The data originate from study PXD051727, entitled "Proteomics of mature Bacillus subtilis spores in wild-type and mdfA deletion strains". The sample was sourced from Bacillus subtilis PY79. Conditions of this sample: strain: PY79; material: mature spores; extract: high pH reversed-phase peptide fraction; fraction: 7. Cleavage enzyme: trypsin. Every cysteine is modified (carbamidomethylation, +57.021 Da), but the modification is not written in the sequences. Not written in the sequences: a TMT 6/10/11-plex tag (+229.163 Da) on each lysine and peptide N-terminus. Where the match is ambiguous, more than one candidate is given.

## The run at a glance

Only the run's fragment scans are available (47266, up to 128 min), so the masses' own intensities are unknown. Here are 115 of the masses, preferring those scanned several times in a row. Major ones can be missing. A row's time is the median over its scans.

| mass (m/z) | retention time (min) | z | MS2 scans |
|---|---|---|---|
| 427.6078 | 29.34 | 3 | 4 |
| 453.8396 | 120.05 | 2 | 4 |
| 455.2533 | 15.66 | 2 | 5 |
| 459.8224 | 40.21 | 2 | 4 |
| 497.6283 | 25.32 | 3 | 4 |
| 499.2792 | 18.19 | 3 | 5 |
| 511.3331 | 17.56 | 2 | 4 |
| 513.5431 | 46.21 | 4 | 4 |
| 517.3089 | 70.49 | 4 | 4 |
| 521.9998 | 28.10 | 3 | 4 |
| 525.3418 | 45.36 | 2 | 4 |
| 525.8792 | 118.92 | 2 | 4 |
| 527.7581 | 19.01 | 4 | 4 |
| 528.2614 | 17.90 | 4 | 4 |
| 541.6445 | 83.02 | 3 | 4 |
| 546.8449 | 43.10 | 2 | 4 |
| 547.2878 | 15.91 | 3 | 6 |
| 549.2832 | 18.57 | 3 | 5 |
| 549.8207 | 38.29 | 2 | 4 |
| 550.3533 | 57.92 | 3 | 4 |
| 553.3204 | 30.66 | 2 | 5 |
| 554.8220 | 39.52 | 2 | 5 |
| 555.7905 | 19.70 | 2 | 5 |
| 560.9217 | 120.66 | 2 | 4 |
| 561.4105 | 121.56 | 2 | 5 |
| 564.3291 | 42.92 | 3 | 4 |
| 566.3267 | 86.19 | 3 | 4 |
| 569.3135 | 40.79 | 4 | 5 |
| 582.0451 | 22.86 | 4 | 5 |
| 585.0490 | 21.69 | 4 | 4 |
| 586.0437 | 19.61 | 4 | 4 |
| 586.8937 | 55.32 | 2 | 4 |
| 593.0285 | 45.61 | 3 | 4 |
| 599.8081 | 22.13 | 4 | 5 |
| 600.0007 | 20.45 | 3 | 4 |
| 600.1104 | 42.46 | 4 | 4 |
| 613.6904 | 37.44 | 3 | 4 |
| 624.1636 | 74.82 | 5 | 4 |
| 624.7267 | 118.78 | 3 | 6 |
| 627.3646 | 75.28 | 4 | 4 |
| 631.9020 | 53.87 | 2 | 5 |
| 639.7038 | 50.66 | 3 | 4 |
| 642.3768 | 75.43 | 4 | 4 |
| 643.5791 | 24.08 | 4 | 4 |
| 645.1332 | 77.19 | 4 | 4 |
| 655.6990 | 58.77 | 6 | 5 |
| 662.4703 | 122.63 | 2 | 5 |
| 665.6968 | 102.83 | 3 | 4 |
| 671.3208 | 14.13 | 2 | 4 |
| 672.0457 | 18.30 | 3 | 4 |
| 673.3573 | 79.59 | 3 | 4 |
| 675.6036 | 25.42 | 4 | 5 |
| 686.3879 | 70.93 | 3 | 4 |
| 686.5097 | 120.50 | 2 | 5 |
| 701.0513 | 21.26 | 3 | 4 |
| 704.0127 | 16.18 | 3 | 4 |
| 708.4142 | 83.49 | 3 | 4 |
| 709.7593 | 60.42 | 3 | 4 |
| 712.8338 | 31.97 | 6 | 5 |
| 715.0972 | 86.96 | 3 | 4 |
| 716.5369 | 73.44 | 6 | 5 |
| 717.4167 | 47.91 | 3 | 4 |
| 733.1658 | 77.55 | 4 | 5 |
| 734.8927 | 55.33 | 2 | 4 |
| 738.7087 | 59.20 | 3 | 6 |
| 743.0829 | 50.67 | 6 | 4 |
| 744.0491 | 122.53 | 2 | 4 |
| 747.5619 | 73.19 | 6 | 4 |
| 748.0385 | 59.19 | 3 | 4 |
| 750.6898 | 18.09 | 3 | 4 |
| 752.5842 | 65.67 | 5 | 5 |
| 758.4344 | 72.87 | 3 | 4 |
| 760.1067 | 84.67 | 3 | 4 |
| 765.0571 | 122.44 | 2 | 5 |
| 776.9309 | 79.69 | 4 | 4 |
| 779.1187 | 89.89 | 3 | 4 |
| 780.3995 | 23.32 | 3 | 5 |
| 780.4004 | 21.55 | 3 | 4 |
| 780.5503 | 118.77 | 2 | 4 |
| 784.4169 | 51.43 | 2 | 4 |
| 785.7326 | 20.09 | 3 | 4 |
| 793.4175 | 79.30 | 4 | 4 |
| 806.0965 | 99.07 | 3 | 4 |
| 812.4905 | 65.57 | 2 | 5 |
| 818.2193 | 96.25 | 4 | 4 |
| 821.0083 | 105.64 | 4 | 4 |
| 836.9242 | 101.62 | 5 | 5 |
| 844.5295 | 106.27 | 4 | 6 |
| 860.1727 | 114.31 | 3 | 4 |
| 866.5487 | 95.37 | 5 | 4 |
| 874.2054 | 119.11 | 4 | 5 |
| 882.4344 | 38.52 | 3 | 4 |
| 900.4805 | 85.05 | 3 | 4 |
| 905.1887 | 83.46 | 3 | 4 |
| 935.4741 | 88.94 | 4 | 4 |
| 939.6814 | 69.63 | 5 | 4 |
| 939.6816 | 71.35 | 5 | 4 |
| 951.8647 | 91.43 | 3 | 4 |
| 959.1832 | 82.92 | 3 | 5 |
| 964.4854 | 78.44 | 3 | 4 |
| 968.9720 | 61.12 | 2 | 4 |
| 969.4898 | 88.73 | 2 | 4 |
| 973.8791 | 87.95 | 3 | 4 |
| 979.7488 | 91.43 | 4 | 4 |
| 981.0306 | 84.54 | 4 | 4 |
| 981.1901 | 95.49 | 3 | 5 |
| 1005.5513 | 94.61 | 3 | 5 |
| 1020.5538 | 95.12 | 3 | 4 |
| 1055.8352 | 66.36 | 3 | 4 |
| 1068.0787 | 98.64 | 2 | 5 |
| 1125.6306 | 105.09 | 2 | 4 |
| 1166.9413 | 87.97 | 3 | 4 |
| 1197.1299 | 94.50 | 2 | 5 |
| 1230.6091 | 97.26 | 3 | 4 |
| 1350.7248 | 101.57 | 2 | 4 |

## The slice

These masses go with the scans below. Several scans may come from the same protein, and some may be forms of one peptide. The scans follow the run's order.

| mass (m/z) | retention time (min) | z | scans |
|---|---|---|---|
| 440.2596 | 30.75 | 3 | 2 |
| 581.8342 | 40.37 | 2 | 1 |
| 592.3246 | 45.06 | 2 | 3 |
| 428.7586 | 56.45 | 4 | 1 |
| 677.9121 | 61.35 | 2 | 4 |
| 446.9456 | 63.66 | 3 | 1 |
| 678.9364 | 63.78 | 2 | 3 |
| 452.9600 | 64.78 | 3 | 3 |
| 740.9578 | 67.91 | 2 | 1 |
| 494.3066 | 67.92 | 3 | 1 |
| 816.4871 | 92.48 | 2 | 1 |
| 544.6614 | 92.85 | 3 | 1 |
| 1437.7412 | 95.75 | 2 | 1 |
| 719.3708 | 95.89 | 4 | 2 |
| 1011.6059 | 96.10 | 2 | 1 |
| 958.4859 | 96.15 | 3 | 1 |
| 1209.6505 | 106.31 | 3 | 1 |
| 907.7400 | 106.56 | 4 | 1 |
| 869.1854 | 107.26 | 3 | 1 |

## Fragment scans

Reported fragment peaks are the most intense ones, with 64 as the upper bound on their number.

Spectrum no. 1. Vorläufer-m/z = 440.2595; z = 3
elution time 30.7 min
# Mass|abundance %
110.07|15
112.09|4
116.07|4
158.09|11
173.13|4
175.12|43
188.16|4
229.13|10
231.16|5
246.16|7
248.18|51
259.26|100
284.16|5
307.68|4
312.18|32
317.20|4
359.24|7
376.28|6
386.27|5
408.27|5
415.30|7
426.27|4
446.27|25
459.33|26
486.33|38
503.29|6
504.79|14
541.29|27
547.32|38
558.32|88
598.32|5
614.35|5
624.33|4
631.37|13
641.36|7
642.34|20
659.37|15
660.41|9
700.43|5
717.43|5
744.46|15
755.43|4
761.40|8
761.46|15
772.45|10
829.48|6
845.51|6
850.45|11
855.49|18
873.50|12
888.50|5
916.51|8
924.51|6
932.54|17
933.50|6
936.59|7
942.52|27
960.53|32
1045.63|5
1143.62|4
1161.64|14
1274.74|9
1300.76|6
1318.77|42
Likeliest peptide: RGDTLTSIAR - 0.99
Source protein: Cortical fragment-lytic enzyme (sleL, P37531)
Explained peaks:
112.09: R-NH3 immonium
158.09: y1-NH3
175.12: y1
229.13: y2-NH3
246.16: y2
359.24: y3
386.27: b1
415.30: a2
426.27: b2-NH3
446.27: y4
541.29: b3-NH3
547.32: y5
558.32: b3
631.37: a4
641.36: b4-H2O
642.34: b4-NH3
659.37: b4
660.41: y6
744.46: a5
755.43: b5-NH3
761.46: y7
772.45: b5
845.51: a6
855.49: b6-H2O
873.50: b6
932.54: a7
933.50: y9
942.52: b7-H2O
960.53: b7
1318.77: prec

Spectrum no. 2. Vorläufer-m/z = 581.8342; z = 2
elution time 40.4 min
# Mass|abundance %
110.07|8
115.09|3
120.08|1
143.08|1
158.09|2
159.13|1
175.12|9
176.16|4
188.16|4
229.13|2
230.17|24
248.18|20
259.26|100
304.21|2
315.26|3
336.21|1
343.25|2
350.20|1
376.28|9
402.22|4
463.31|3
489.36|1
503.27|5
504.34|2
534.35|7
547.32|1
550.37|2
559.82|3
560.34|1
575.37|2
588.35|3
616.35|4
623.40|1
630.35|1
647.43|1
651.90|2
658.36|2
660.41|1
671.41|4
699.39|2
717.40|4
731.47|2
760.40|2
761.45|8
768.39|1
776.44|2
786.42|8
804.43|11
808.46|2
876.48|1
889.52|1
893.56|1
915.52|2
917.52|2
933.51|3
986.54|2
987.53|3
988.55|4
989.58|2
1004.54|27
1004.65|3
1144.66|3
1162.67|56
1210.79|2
Against scan 1, this peptide measures about 156.10 Da lighter. Shared peaks include that scan's y1, y5, y6 and y7. Shifted by that mass: that scan's b3 to 402.22 (b2 here), b4 to 503.27 (b3 here), b5 to 616.35 (b4 here), b6 to 717.40 (b5 here), b7 to 804.43 (b6 here).
Likeliest peptide: GDTLTSIAR - 0.99
Source protein: Cortical fragment-lytic enzyme (sleL, P37531) (or a close relative)
Explained peaks:
158.09: y1-NH3
175.12: y1
229.13: y2-NH3
230.17: whole tag
402.22: b2
503.27: b3
547.32: y5
616.35: b4
660.41: y6
699.39: b5-H2O
717.40: b5
761.45: y7
776.44: a6
786.42: b6-H2O
804.43: b6
876.48: y8
889.52: a7
917.52: b7
988.55: b8
1162.67: prec

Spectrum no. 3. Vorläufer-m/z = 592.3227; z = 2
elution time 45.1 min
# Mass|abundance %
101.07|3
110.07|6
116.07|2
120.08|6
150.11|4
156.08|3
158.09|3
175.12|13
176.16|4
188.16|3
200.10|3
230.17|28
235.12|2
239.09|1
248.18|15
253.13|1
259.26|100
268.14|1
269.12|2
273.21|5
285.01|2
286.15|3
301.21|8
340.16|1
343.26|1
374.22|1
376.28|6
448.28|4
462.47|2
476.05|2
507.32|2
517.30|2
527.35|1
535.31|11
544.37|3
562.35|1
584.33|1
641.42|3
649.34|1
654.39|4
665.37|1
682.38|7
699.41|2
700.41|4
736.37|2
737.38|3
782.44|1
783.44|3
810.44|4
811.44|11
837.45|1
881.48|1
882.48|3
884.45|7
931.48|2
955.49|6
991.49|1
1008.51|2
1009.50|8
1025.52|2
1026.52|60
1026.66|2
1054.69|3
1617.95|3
Likeliest peptide: AFSFQAQR - 0.99
Source protein: Cortical fragment-lytic enzyme (sleL, P37531)
Explained peaks:
101.07: Q immonium
120.08: F immonium
158.09: y1-NH3
175.12: y1
230.17: whole tag
273.21: a1
286.15: y2-NH3
301.21: b1
374.22: y3
448.28: b2
507.32: a3
517.30: b3-H2O
535.31: b3
649.34: y5
654.39: a4
682.38: b4
736.37: y6
782.44: a5
810.44: b5
881.48: b6

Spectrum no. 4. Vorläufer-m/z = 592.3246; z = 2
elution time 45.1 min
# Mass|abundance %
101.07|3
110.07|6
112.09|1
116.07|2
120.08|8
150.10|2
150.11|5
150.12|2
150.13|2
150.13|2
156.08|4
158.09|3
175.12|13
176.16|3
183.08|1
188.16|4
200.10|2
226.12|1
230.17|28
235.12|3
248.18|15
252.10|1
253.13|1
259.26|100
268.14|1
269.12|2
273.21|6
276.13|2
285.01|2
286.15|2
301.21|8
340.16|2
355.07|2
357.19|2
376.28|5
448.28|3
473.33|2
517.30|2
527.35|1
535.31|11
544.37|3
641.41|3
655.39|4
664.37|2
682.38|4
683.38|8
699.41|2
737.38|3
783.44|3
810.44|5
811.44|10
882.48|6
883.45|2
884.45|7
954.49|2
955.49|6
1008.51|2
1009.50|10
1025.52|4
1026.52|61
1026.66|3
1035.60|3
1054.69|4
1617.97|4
Same precursor as scan 3 and at about the same time. Recurring here: that scan's b1, b2, b3, b4, b5 and y1.
Likeliest peptide: AFSFQAQR - 0.99
Source protein: Cortical fragment-lytic enzyme (sleL, P37531)
Explained peaks:
101.07: Q immonium
112.09: R-NH3 immonium
120.08: F immonium
158.09: y1-NH3
175.12: y1
230.17: whole tag
273.21: a1
286.15: y2-NH3
301.21: b1
357.19: y3-NH3
448.28: b2
517.30: b3-H2O
535.31: b3
664.37: b4-H2O
682.38: b4
810.44: b5
883.45: y7

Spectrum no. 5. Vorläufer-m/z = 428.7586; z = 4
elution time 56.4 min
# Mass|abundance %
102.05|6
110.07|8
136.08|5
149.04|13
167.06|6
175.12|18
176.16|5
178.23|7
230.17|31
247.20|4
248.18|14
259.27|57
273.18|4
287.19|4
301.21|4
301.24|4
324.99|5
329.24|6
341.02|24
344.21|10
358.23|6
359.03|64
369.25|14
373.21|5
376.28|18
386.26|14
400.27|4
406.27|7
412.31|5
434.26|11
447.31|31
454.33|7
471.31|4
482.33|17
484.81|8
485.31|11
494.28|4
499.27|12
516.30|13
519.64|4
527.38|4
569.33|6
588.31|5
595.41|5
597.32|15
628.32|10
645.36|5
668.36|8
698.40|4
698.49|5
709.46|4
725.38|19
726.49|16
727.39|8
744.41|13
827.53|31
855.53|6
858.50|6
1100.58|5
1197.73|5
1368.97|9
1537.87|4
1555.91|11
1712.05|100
Likeliest peptide: RLLNEIVENARR - 0.99
Source protein: Cortical fragment-lytic enzyme (sleL, P37531)
Explained peaks:
102.05: E immonium
175.12: y1
230.17: whole tag
482.33: b2-NH3
484.81: b6²⁺
499.27: y4-NH3
516.30: y4
595.41: b3-NH3
628.32: y5-NH3
698.49: a4
709.46: b4-NH3
726.49: b4
727.39: y6-NH3
744.41: y6
827.53: a5
855.53: b5
1100.58: y9

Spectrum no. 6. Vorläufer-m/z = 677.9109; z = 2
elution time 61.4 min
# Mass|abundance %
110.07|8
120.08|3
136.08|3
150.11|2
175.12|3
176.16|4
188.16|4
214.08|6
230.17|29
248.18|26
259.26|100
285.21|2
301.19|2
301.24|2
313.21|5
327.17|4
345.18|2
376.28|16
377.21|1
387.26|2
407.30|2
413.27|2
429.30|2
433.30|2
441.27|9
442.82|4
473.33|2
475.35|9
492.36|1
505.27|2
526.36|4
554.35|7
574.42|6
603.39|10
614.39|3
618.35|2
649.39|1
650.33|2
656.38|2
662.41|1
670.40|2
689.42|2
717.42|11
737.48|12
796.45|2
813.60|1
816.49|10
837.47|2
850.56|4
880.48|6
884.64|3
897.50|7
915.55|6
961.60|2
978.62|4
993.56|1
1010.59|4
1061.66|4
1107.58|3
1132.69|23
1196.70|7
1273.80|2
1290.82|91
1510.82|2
Likeliest peptide: M[+15.9949]QIYVVK - 0.90
Source protein: Cortical fragment-lytic enzyme (sleL, P37531)
Explained peaks:
136.08: Y immonium
230.17: whole tag
376.28: y1
377.21: b1
441.27: b2-CH4SO
475.35: y2
505.27: b2
554.35: b3-CH4SO
574.42: y3
618.35: b3
717.42: b4-CH4SO
737.48: y4
816.49: b5-CH4SO
850.56: y5
880.48: b5
915.55: b6-CH4SO
961.60: y6-NH3
978.62: y6

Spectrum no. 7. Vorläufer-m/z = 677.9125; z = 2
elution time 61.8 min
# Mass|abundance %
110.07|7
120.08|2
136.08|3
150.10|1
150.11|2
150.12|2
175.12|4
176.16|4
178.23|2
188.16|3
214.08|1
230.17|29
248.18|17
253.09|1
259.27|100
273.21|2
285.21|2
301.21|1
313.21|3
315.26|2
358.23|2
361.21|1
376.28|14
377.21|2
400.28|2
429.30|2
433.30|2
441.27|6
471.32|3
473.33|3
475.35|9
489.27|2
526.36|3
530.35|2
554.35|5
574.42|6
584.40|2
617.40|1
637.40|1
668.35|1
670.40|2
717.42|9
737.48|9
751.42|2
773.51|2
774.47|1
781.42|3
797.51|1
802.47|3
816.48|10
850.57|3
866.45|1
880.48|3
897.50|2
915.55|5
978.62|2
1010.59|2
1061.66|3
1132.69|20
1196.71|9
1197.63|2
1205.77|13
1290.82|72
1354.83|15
The same precursor as scan 6 and at about the same time. Shared peaks include that scan's b1, b5, y1, y2, y3, y4, y5 and y6.
Likeliest peptide: M[+15.9949]QIYVVK - 0.90
Source protein: Cortical fragment-lytic enzyme (sleL, P37531)
Explained peaks:
136.08: Y immonium
230.17: whole tag
376.28: y1
377.21: b1
441.27: b2-CH4SO
475.35: y2
554.35: b3-CH4SO
574.42: y3
717.42: b4-CH4SO
737.48: y4
781.42: b4
816.48: b5-CH4SO
850.57: y5
880.48: b5
915.55: b6-CH4SO
978.62: y6

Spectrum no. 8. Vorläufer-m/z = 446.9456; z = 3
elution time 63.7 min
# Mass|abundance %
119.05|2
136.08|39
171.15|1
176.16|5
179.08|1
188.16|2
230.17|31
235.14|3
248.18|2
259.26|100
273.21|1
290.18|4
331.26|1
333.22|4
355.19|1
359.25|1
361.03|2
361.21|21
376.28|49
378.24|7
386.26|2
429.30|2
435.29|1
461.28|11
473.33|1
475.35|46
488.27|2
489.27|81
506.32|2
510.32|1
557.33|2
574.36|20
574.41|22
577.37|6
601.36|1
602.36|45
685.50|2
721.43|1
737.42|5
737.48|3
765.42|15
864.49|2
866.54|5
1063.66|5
Relative to scan 6, this peptide measures about 15.99 Da lighter. Shared peaks include scan 6's y1, y2, y3 and y4. Shifted by that mass: that scan's b1 to 361.21, b2 to 489.27, b3 to 602.36, b5 to 864.49.
Likeliest peptide: MQIYVVK - 0.99
Source protein: Cortical fragment-lytic enzyme (sleL, P37531)
Explained peaks:
136.08: Y immonium
230.17: whole tag
333.22: a1
359.25: y1-NH3
361.21: b1
376.28: y1
461.28: a2
475.35: y2
489.27: b2
574.36: a3
574.41: y3
602.36: b3
737.42: a4
737.48: y4
765.42: b4
864.49: b5

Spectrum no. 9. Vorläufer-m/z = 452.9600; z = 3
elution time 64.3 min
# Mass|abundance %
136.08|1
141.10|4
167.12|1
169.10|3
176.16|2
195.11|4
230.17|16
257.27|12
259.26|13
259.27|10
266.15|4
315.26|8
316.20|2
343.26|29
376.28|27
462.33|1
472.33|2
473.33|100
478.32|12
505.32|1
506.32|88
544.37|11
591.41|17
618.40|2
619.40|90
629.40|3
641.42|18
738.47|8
Likeliest peptide: LYIPPAPK - 0.99
Source protein: Cortical fragment-lytic enzyme (sleL, P37531)
Explained peaks:
136.08: Y immonium
141.10: internal-PA-CO
167.12: internal-PP-CO
169.10: internal-PA
195.11: internal-PP
230.17: whole tag
266.15: internal-PPA
315.26: a1
343.26: b1
376.28: y1
473.33: y2
478.32: a2
506.32: b2
544.37: y3
591.41: a3
619.40: b3
641.42: y4
738.47: y5

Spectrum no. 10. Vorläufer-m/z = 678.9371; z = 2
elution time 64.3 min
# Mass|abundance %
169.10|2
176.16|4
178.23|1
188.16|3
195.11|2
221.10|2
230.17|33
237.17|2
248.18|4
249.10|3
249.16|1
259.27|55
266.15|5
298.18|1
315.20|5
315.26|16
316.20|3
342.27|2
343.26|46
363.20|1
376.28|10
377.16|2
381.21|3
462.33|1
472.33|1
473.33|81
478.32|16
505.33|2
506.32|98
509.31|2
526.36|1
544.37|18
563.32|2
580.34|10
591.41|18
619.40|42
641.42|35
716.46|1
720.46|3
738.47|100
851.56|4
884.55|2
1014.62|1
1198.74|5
Same neutral mass as scan 9, in a different charge state and at about the same time. Recurring here: scan 9's b1, b2, b3, y1, y2, y3, y4 and y5.
Likeliest peptide: LYIPPAPK - 0.99
Source protein: Cortical fragment-lytic enzyme (sleL, P37531)
Explained peaks:
169.10: internal-PA
195.11: internal-PP
230.17: whole tag
266.15: internal-PPA
315.26: a1
343.26: b1
363.20: internal-PPAP
376.28: y1
473.33: y2
478.32: a2
506.32: b2
526.36: y3-H2O
544.37: y3
591.41: a3
619.40: b3
641.42: y4
716.46: b4
738.47: y5
851.56: y6
884.55: b6
1014.62: y7

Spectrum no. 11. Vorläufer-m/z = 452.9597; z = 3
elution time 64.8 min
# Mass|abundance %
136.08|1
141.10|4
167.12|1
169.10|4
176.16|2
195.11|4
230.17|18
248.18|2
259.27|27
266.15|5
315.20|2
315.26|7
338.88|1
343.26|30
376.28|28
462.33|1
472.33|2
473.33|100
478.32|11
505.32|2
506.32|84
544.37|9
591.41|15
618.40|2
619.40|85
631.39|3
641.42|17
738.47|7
The same precursor as scan 9. The peaks in common include scan 9's b1, b2, b3, y1, y2, y3, y4 and y5.
Likeliest peptide: LYIPPAPK - 0.99
Source protein: Cortical fragment-lytic enzyme (sleL, P37531)
Explained peaks:
136.08: Y immonium
141.10: internal-PA-CO
167.12: internal-PP-CO
169.10: internal-PA
195.11: internal-PP
230.17: whole tag
266.15: internal-PPA
315.26: a1
343.26: b1
376.28: y1
473.33: y2
478.32: a2
506.32: b2
544.37: y3
591.41: a3
619.40: b3
641.42: y4
738.47: y5

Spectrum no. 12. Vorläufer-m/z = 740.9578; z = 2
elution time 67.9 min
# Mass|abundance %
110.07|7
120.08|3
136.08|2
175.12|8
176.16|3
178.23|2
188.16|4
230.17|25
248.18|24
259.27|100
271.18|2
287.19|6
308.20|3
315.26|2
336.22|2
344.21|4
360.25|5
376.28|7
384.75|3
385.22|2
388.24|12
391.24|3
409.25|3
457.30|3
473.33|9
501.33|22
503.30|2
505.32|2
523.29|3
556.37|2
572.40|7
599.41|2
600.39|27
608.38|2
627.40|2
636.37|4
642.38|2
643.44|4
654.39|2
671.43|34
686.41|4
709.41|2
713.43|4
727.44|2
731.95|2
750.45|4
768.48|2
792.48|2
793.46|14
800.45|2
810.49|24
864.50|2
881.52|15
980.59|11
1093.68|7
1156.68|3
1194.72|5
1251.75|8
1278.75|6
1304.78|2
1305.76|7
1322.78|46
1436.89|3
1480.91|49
Likeliest peptide: GTLVAPPLTNLR - 0.99
Source protein: Cortical fragment-lytic enzyme (sleL, P37531)
Explained peaks:
175.12: y1
230.17: whole tag
271.18: y2-NH3
287.19: b1
308.20: internal-PPL
360.25: a2
385.22: y3-NH3
388.24: b2
409.25: internal-PPLT
473.33: a3
501.33: b3
503.30: y4
523.29: internal-PPLTN
572.40: a4
600.39: b4
636.37: internal-PPLTNL
643.44: a5
671.43: b5
713.43: y6
731.95: prec-H2O²⁺
768.48: b6
792.48: y7-H2O
793.46: y7-NH3
810.49: y7
864.50: y8-NH3
881.52: y8
980.59: y9
1093.68: y10
1194.72: y11
1480.91: prec

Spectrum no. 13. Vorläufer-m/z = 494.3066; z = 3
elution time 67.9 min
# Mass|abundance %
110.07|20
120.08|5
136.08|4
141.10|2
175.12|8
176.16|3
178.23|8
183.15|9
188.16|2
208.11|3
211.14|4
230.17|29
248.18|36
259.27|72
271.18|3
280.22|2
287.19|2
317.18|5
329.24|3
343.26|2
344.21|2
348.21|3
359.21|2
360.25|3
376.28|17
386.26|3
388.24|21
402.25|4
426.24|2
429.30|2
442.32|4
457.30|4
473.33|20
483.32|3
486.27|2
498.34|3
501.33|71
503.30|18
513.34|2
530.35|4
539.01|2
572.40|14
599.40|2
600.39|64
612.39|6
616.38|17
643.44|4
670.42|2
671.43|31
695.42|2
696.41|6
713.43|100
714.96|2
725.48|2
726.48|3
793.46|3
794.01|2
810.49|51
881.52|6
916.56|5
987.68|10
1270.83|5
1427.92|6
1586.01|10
Same neutral mass as scan 12, at another charge and at about the same time. Shared peaks include that scan's b3, b4, b5, y1, y4, y6, y7 and y8.
Likeliest peptide: GTLVAPPLTNLR - 0.99
Source protein: Cortical fragment-lytic enzyme (sleL, P37531)
Explained peaks:
175.12: y1
183.15: internal-PL-CO
211.14: internal-PL
230.17: whole tag
271.18: y2-NH3
287.19: b1
348.21: y6-H2O²⁺
360.25: a2
388.24: b2
426.24: internal-PLTN
473.33: a3
483.32: b3-H2O
486.27: y4-NH3
501.33: b3
503.30: y4
572.40: a4
600.39: b4
616.38: y5
643.44: a5
671.43: b5
695.42: y6-H2O
696.41: y6-NH3
713.43: y6
793.46: y7-NH3
810.49: y7
881.52: y8

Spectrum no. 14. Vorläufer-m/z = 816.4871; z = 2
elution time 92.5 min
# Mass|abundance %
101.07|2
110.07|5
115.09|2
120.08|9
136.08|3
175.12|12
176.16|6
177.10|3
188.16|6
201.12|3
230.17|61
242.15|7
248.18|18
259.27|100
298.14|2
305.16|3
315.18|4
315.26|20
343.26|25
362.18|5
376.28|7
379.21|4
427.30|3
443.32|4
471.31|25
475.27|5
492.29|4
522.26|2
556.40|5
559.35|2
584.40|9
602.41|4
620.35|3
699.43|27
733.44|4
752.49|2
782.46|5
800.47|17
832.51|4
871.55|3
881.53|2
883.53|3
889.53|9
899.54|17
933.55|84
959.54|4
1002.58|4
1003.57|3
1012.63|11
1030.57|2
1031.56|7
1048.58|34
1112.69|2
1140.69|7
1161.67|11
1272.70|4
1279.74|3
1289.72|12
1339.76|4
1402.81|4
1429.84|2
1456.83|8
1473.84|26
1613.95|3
Likeliest peptide: IQLN[+0.9840]TVLQIGFR - 0.99
Source protein: Cortical fragment-lytic enzyme (sleL, P37531)
Explained peaks:
101.07: Q immonium
120.08: F immonium
175.12: y1
201.12: internal-TV
230.17: whole tag
242.15: internal-QL
305.16: y2-NH3
315.26: a1
343.26: b1
362.18: y3-NH3
379.21: y3
443.32: a2
471.31: b2
475.27: y4-NH3
492.29: y4
556.40: a3
584.40: b3
620.35: y5
699.43: b4
733.44: y6
782.46: b5-H2O
800.47: b5
832.51: y7
871.55: a6
881.53: b6-H2O
899.54: b6
933.55: y8
1012.63: b7
1030.57: y9-H2O
1031.56: y9-NH3
1048.58: y9
1112.69: a8
1140.69: b8
1161.67: y10
1272.70: y11-NH3
1289.72: y11

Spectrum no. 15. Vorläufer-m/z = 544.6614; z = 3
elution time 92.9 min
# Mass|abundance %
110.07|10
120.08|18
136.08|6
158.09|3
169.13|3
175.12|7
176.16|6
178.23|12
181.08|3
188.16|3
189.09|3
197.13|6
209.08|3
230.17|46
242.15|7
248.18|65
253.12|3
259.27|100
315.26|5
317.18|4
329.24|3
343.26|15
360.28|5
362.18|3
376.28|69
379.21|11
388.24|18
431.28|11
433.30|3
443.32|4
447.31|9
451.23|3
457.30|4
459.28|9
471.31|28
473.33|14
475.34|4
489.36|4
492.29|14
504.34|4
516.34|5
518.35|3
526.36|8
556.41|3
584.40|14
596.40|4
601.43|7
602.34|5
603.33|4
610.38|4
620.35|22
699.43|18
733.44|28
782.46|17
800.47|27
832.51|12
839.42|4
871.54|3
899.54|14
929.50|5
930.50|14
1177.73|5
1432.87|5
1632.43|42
Same neutral mass as scan 14, at another charge and at about the same time. The peaks in common include that scan's b5, b6, y1, y3, y4, y5, y6 and y7.
Likeliest peptide: IQLN[+0.9840]TVLQIGFR - 0.99
Source protein: Cortical fragment-lytic enzyme (sleL, P37531)
Explained peaks:
120.08: F immonium
158.09: y1-NH3
175.12: y1
230.17: whole tag
315.26: a1
343.26: b1
362.18: y3-NH3
379.21: y3
443.32: a2
471.31: b2
492.29: y4
556.41: a3
584.40: b3
603.33: y5-NH3
620.35: y5
699.43: b4
733.44: y6
782.46: b5-H2O
800.47: b5
832.51: y7
871.54: a6
899.54: b6

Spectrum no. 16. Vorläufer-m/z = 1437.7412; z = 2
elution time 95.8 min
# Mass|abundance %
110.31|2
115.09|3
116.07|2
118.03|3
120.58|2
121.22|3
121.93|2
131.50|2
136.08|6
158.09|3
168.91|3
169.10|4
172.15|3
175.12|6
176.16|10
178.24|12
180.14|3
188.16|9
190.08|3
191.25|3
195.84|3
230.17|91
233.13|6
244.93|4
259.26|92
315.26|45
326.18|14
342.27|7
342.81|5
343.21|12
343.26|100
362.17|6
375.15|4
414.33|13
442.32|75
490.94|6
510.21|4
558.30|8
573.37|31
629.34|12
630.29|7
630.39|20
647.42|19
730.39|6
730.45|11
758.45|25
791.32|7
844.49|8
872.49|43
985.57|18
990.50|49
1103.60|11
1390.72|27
Likeliest peptide: IVMGQNLYGYDWTLPYTAGGTPAR picked at isotope +1 - 0.90
Source protein: Cortical fragment-lytic enzyme (sleL, P37531)
Explained peaks:
136.08: Y immonium
158.09: y1-NH3
169.10: internal-PA
175.12: y1
230.17: whole tag
315.26: a1
326.18: y3-NH3
343.21: y3
343.26: b1
362.17: internal-PYT
414.33: a2
442.32: b2
558.30: y6
573.37: b3
629.34: y7
630.39: b4
730.39: y8
730.45: a5
758.45: b5
844.49: a6
872.49: b6
985.57: b7
990.50: y10
1103.60: y11
1390.72: y13

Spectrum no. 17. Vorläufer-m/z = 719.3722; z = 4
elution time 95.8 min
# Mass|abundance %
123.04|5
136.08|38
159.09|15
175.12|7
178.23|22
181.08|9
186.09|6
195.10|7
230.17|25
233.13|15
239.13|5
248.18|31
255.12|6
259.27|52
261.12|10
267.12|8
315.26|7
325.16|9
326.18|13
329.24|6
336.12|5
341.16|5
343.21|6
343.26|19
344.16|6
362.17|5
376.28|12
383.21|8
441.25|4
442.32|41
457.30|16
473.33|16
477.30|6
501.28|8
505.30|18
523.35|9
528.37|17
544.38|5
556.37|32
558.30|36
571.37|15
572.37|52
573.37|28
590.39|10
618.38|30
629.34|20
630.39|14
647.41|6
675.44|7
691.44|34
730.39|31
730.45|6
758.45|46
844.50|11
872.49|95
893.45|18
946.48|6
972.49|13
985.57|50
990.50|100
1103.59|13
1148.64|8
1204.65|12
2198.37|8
Likeliest peptide: IVMGQNLYGYDWTLPYTAGGTPAR picked at isotope +1 - 0.99
Source protein: Cortical fragment-lytic enzyme (sleL, P37531)
Explained peaks:
136.08: Y immonium
159.09: W immonium
175.12: y1
186.09: internal-GQ
230.17: whole tag
233.13: internal-PY-CO
261.12: internal-PY
315.26: a1
326.18: y3-NH3
336.12: internal-GYD
343.21: y3
343.26: b1
344.16: internal-PYT-H2O
362.17: internal-PYT
442.32: b2
501.28: y5
558.30: y6
573.37: b3
629.34: y7
630.39: b4
730.39: y8
730.45: a5
758.45: b5
844.50: a6
872.49: b6
893.45: y9
972.49: y10-H2O
985.57: b7
990.50: y10
1103.59: y11
1148.64: b8
1204.65: y12

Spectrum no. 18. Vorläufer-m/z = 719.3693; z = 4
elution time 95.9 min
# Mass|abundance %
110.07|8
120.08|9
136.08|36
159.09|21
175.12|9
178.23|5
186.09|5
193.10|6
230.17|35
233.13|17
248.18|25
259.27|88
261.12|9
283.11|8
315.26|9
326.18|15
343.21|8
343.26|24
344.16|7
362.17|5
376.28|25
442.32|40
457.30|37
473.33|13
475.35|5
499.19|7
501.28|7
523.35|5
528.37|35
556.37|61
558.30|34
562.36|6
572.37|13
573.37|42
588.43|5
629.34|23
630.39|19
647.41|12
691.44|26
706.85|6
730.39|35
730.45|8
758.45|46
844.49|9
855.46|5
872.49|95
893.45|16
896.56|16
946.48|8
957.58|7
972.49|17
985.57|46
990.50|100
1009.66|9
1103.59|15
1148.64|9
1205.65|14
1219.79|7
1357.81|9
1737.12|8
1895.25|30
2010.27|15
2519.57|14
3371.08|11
Likeliest peptide: IVMGQNLYGYDWTLPYTAGGTPAR picked at isotope +1 - 0.99
Source protein: Cortical fragment-lytic enzyme (sleL, P37531)
Explained peaks:
136.08: Y immonium
159.09: W immonium
175.12: y1
186.09: internal-GQ
230.17: whole tag
233.13: internal-PY-CO
261.12: internal-PY
315.26: a1
326.18: y3-NH3
343.21: y3
343.26: b1
344.16: internal-PYT-H2O
362.17: internal-PYT
442.32: b2
499.19: internal-YGYD
501.28: y5
558.30: y6
573.37: b3
629.34: y7
630.39: b4
730.39: y8
730.45: a5
758.45: b5
844.49: a6
855.46: b6-NH3
872.49: b6
893.45: y9
957.58: a7
972.49: y10-H2O
985.57: b7
990.50: y10
1103.59: y11
1148.64: b8

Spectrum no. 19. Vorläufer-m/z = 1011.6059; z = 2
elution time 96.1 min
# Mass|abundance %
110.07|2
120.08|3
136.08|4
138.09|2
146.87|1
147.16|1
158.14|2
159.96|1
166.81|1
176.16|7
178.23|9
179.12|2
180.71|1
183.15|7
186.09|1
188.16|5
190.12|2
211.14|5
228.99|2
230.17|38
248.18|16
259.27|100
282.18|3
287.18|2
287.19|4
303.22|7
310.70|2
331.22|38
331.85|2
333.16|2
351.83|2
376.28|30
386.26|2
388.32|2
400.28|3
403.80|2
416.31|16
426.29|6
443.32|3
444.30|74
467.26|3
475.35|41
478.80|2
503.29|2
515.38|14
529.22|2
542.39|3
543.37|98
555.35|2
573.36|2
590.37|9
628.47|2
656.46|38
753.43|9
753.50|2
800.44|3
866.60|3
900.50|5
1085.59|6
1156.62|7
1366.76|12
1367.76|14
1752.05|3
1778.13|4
Likeliest peptide: TIVIPIAGQFYDVK - 0.99
Source protein: Cortical fragment-lytic enzyme (sleL, P37531)
Explained peaks:
120.08: F immonium
136.08: Y immonium
183.15: internal-IP-CO
186.09: internal-GQ
211.14: internal-IP
230.17: whole tag
282.18: internal-PIA
303.22: a1
331.22: b1
333.16: internal-GQF
376.28: y1
416.31: a2
426.29: b2-H2O
444.30: b2
467.26: internal-PIAGQ
475.35: y2
515.38: a3
543.37: b3
590.37: y3
628.47: a4
656.46: b4
753.43: y4
753.50: b5
866.60: b6
900.50: y5
1085.59: y7
1156.62: y8
1366.76: y10
1367.76: y10 iso1

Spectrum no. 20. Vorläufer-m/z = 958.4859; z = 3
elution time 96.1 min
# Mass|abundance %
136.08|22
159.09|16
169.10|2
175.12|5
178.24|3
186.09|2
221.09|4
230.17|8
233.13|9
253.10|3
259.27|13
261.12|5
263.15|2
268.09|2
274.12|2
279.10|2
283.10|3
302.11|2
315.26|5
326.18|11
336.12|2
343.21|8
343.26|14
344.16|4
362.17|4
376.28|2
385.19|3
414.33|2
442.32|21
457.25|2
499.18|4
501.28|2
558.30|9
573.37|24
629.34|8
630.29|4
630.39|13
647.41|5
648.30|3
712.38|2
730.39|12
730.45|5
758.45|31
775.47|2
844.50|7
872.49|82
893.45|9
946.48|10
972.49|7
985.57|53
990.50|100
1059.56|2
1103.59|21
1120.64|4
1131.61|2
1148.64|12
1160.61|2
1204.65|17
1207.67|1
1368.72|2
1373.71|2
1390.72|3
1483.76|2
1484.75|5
Likeliest peptide: IVMGQNLYGYDWTLPYTAGGTPAR - 0.99
Source protein: Cortical fragment-lytic enzyme (sleL, P37531)
Explained peaks:
136.08: Y immonium
159.09: W immonium
169.10: internal-PA
175.12: y1
186.09: internal-GQ
221.09: internal-YG
230.17: whole tag
233.13: internal-PY-CO
261.12: internal-PY
274.12: internal-DW-CO
279.10: internal-YD
302.11: internal-DW
315.26: a1
326.18: y3-NH3
336.12: internal-GYD
343.21: y3
343.26: b1
344.16: internal-PYT-H2O
362.17: internal-PYT
414.33: a2
442.32: b2
499.18: internal-YGYD
501.28: y5
558.30: y6
573.37: b3
629.34: y7
630.39: b4
712.38: y8-H2O
730.39: y8
730.45: a5
758.45: b5
844.50: a6
872.49: b6
893.45: y9
972.49: y10-H2O
985.57: b7
990.50: y10
1103.59: y11
1120.64: a8
1131.61: b8-NH3
1148.64: b8
1204.65: y12
1368.72: b10
1390.72: y13
1483.76: b11

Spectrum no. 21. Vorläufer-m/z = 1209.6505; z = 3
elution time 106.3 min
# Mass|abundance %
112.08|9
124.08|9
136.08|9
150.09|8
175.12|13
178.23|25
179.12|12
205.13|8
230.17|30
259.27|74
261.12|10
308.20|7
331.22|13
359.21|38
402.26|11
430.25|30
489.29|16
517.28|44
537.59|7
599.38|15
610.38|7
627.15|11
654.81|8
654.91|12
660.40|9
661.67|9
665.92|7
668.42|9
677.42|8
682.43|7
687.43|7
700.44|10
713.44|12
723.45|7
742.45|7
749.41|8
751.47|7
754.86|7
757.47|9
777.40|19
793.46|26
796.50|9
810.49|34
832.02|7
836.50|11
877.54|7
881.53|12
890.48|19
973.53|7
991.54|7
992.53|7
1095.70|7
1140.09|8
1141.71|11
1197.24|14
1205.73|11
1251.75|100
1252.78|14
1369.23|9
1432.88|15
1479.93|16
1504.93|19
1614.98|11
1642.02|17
Likeliest peptide: EASPYLTYLGAFSFQAQRN[+0.9840]GTLVAPPLTNLR picked at isotope +1 - 0.80 / EASPYLTYLGAFSFQAQRNGTLVAPPLTNLR picked at isotope +2 - 0.05
Source protein: Cortical fragment-lytic enzyme (sleL, P37531)
Explained peaks, assuming the first:
136.08: Y immonium
175.12: y1
230.17: whole tag
261.12: internal-PY
308.20: internal-PPL
331.22: a1
359.21: b1
402.26: a2
430.25: b2
489.29: a3
517.28: b3
713.44: y6
749.41: a5
777.40: b5
793.46: y7-NH3
810.49: y7
881.53: y8
890.48: b6
973.53: b7-H2O
991.54: b7
1251.75: y12

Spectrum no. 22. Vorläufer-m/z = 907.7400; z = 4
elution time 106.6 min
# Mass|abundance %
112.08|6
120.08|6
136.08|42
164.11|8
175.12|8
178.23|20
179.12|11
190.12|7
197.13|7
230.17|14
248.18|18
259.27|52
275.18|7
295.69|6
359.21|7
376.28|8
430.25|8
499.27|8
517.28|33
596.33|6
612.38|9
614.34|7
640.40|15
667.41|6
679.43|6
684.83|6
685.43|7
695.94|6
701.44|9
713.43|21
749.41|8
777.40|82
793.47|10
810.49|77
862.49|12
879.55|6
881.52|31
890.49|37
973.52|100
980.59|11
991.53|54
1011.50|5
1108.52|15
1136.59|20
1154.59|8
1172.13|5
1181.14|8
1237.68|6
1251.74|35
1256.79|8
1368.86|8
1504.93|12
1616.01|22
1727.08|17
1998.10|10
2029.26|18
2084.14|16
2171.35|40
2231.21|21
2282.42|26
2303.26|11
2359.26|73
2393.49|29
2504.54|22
Likeliest peptide: EASPYLTYLGAFSFQAQRN[+0.9840]GTLVAPPLTNLR picked at isotope +2 - 0.85 / anything else - 0.15
Source protein: Cortical fragment-lytic enzyme (sleL, P37531)
Explained peaks:
120.08: F immonium
136.08: Y immonium
175.12: y1
230.17: whole tag
359.21: b1
430.25: b2
499.27: b3-H2O
517.28: b3
596.33: b4-H2O
614.34: b4
713.43: y6
749.41: a5
777.40: b5
793.47: y7-NH3
810.49: y7
862.49: a6
881.52: y8
890.49: b6
973.52: b7-H2O
980.59: y9
991.53: b7
1136.59: b8-H2O
1154.59: b8
1251.74: y12
2084.14: y19
2231.21: y20
2359.26: y22

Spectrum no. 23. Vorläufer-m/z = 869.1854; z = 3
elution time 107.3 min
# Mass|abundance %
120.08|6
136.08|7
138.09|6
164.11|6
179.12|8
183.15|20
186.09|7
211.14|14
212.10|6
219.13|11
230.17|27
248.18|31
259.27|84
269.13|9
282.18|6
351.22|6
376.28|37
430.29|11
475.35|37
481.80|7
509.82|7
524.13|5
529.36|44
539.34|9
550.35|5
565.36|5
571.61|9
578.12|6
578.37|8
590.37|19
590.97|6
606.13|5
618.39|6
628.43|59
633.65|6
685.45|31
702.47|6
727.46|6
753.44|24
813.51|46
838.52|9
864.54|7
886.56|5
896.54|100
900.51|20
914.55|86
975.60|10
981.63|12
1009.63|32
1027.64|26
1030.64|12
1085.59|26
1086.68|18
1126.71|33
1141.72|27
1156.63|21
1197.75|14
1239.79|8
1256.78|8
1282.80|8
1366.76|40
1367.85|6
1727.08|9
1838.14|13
Against scan 19, the neutral mass is about 583.34 Da heavier. Shared peaks include that scan's y1, y2, y3, y4, y5, y7, y8 and y10. Moved by the same mass: scan 19's b1 to 914.55 (b7 here), b2 to 1027.64 (b8 here), b3 to 1126.71 (b9 here), b4 to 1239.79 (b10 here).
Likeliest peptide: SLVVGQTIVIPIAGQFYDVK - 0.99
Source protein: Cortical fragment-lytic enzyme (sleL, P37531)
Explained peaks:
120.08: F immonium
136.08: Y immonium
183.15: internal-IP-CO
186.09: internal-GQ
211.14: internal-IP
230.17: whole tag
282.18: internal-PIA
376.28: y1
430.29: b2
475.35: y2
529.36: b3
590.37: y3
628.43: b4
685.45: b5
753.44: y4
813.51: b6
886.56: a7
896.54: b7-H2O
900.51: y5
914.55: b7
1009.63: b8-H2O
1027.64: b8
1085.59: y7
1126.71: b9
1156.63: y8
1239.79: b10
1366.76: y10

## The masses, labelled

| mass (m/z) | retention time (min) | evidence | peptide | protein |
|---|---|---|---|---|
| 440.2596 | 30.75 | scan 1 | RGDTLTSIAR | sleL |
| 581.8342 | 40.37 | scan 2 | GDTLTSIAR | sleL (or a close relative) |
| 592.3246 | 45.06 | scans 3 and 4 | AFSFQAQR | sleL |
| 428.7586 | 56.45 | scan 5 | RLLNEIVENARR | sleL |
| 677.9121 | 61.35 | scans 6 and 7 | M[+15.9949]QIYVVK | sleL |
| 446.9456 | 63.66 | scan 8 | MQIYVVK | sleL |
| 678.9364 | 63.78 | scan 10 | LYIPPAPK | sleL |
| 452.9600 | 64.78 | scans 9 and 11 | LYIPPAPK | sleL |
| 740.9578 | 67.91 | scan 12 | GTLVAPPLTNLR | sleL |
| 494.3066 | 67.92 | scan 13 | GTLVAPPLTNLR | sleL |
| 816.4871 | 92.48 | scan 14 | IQLN[+0.9840]TVLQIGFR | sleL |
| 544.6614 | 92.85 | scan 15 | IQLN[+0.9840]TVLQIGFR | sleL |
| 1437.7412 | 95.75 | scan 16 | IVMGQNLYGYDWTLPYTAGGTPAR picked at isotope +1 | sleL |
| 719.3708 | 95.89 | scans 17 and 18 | IVMGQNLYGYDWTLPYTAGGTPAR picked at isotope +1 | sleL |
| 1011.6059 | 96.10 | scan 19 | TIVIPIAGQFYDVK | sleL |
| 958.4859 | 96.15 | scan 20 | IVMGQNLYGYDWTLPYTAGGTPAR | sleL |
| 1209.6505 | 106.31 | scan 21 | EASPYLTYLGAFSFQAQRN[+0.9840]GTLVAPPLTNLR picked at isotope +1 (uncertain) | sleL |
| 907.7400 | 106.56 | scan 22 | EASPYLTYLGAFSFQAQRN[+0.9840]GTLVAPPLTNLR picked at isotope +2 | sleL |
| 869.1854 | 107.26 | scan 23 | SLVVGQTIVIPIAGQFYDVK | sleL |

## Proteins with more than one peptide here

- Scans 1, 2, 3, 4, 5, 6, 7, 8, 9, 10, 11, 12, 13, 14, 15, 16, 17, 18, 19, 20, 21, 22 and 23: 12 peptides of Cortical fragment-lytic enzyme (sleL, P37531). These scans cover residues 1-7, 37-66, 81-100, 126-156, 195-206 and 316-339 of its 431 residues. 1 of the peptides could also come from a close relative.